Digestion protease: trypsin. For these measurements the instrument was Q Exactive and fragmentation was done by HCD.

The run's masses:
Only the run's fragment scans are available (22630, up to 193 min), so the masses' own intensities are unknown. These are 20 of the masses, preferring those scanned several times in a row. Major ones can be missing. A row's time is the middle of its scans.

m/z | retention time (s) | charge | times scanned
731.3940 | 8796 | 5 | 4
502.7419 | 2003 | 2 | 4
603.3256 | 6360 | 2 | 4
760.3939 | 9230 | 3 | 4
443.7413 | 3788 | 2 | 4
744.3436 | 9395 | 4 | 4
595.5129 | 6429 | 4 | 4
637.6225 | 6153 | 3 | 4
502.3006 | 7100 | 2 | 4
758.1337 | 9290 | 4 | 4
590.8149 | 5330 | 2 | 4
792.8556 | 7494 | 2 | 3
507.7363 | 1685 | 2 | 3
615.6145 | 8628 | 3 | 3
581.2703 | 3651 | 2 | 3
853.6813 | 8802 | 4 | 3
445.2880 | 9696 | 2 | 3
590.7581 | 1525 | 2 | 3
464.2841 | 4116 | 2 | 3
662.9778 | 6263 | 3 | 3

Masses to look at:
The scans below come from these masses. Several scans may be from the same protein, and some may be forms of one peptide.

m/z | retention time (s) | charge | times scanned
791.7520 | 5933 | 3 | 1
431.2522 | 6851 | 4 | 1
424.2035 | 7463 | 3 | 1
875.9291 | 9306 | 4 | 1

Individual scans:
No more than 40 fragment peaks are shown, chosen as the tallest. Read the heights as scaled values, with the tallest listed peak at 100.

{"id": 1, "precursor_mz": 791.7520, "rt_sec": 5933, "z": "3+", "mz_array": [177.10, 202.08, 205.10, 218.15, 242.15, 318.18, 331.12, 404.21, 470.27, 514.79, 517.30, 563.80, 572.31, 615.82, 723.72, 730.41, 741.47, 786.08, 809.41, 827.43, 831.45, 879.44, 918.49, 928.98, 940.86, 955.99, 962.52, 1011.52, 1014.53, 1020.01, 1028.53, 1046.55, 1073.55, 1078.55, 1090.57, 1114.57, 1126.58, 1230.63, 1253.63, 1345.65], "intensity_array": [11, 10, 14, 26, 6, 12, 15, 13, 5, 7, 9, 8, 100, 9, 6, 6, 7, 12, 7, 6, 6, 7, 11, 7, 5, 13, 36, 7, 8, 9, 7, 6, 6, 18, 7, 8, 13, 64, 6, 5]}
Assigned peaks: none made
Peptide candidates: unassigned

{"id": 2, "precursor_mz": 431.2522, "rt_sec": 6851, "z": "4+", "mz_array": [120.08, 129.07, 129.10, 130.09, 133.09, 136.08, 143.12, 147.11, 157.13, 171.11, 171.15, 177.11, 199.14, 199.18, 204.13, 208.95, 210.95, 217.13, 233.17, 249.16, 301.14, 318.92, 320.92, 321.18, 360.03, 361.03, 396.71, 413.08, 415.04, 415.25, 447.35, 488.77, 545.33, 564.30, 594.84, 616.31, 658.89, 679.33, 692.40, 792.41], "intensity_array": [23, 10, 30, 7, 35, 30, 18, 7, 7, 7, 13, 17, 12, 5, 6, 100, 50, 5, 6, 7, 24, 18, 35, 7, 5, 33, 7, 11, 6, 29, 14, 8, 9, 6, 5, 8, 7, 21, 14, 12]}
Assigned peaks: none made
Peptide candidates: not identified

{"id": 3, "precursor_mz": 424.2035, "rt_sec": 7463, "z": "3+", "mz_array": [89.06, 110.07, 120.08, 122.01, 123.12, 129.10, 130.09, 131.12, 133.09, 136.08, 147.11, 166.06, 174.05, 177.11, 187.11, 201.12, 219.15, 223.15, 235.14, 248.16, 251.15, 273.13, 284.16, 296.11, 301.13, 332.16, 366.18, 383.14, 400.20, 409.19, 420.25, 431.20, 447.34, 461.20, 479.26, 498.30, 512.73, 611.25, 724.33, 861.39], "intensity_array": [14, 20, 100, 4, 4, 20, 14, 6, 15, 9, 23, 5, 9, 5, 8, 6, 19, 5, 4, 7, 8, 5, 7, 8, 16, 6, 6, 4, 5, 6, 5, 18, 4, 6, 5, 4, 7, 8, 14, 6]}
Assigned peaks: y1 = 147.11, y2 = 296.11, y3 = 409.19, y5 = 611.25, y6 = 724.33, y7 = 861.39, y7²⁺ = 431.20, y8²⁺ = 512.73, y1-H2O = 129.10, y1-NH3 = 130.09, a2 = 219.15, internal LS = 201.12, internal HL-CO = 223.15, internal HL = 251.15, internal YH-CO = 273.13, internal YH = 301.13, internal VYH = 400.20, immonium H = 110.07, immonium F = 120.08, immonium Y = 136.08
Peptide candidates: {"FVYHLSDLC[+45.9877]K": "probable, 90%"}

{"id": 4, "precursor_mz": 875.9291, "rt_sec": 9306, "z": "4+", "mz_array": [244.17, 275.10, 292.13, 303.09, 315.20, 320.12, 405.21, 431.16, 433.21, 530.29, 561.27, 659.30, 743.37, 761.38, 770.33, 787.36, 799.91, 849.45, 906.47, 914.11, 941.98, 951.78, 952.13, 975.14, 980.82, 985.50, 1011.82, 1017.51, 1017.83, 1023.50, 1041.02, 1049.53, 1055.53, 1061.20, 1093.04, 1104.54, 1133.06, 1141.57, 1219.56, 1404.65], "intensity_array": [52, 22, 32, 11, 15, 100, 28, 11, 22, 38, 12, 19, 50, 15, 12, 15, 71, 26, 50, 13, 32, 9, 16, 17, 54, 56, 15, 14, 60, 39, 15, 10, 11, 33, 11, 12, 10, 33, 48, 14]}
Assigned peaks: none made
Peptide candidates: no reliable match

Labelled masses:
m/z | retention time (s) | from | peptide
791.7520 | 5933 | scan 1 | unknown
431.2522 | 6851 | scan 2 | unknown
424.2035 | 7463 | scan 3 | FVYHLSDLC[+45.9877]K
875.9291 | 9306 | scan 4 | unknown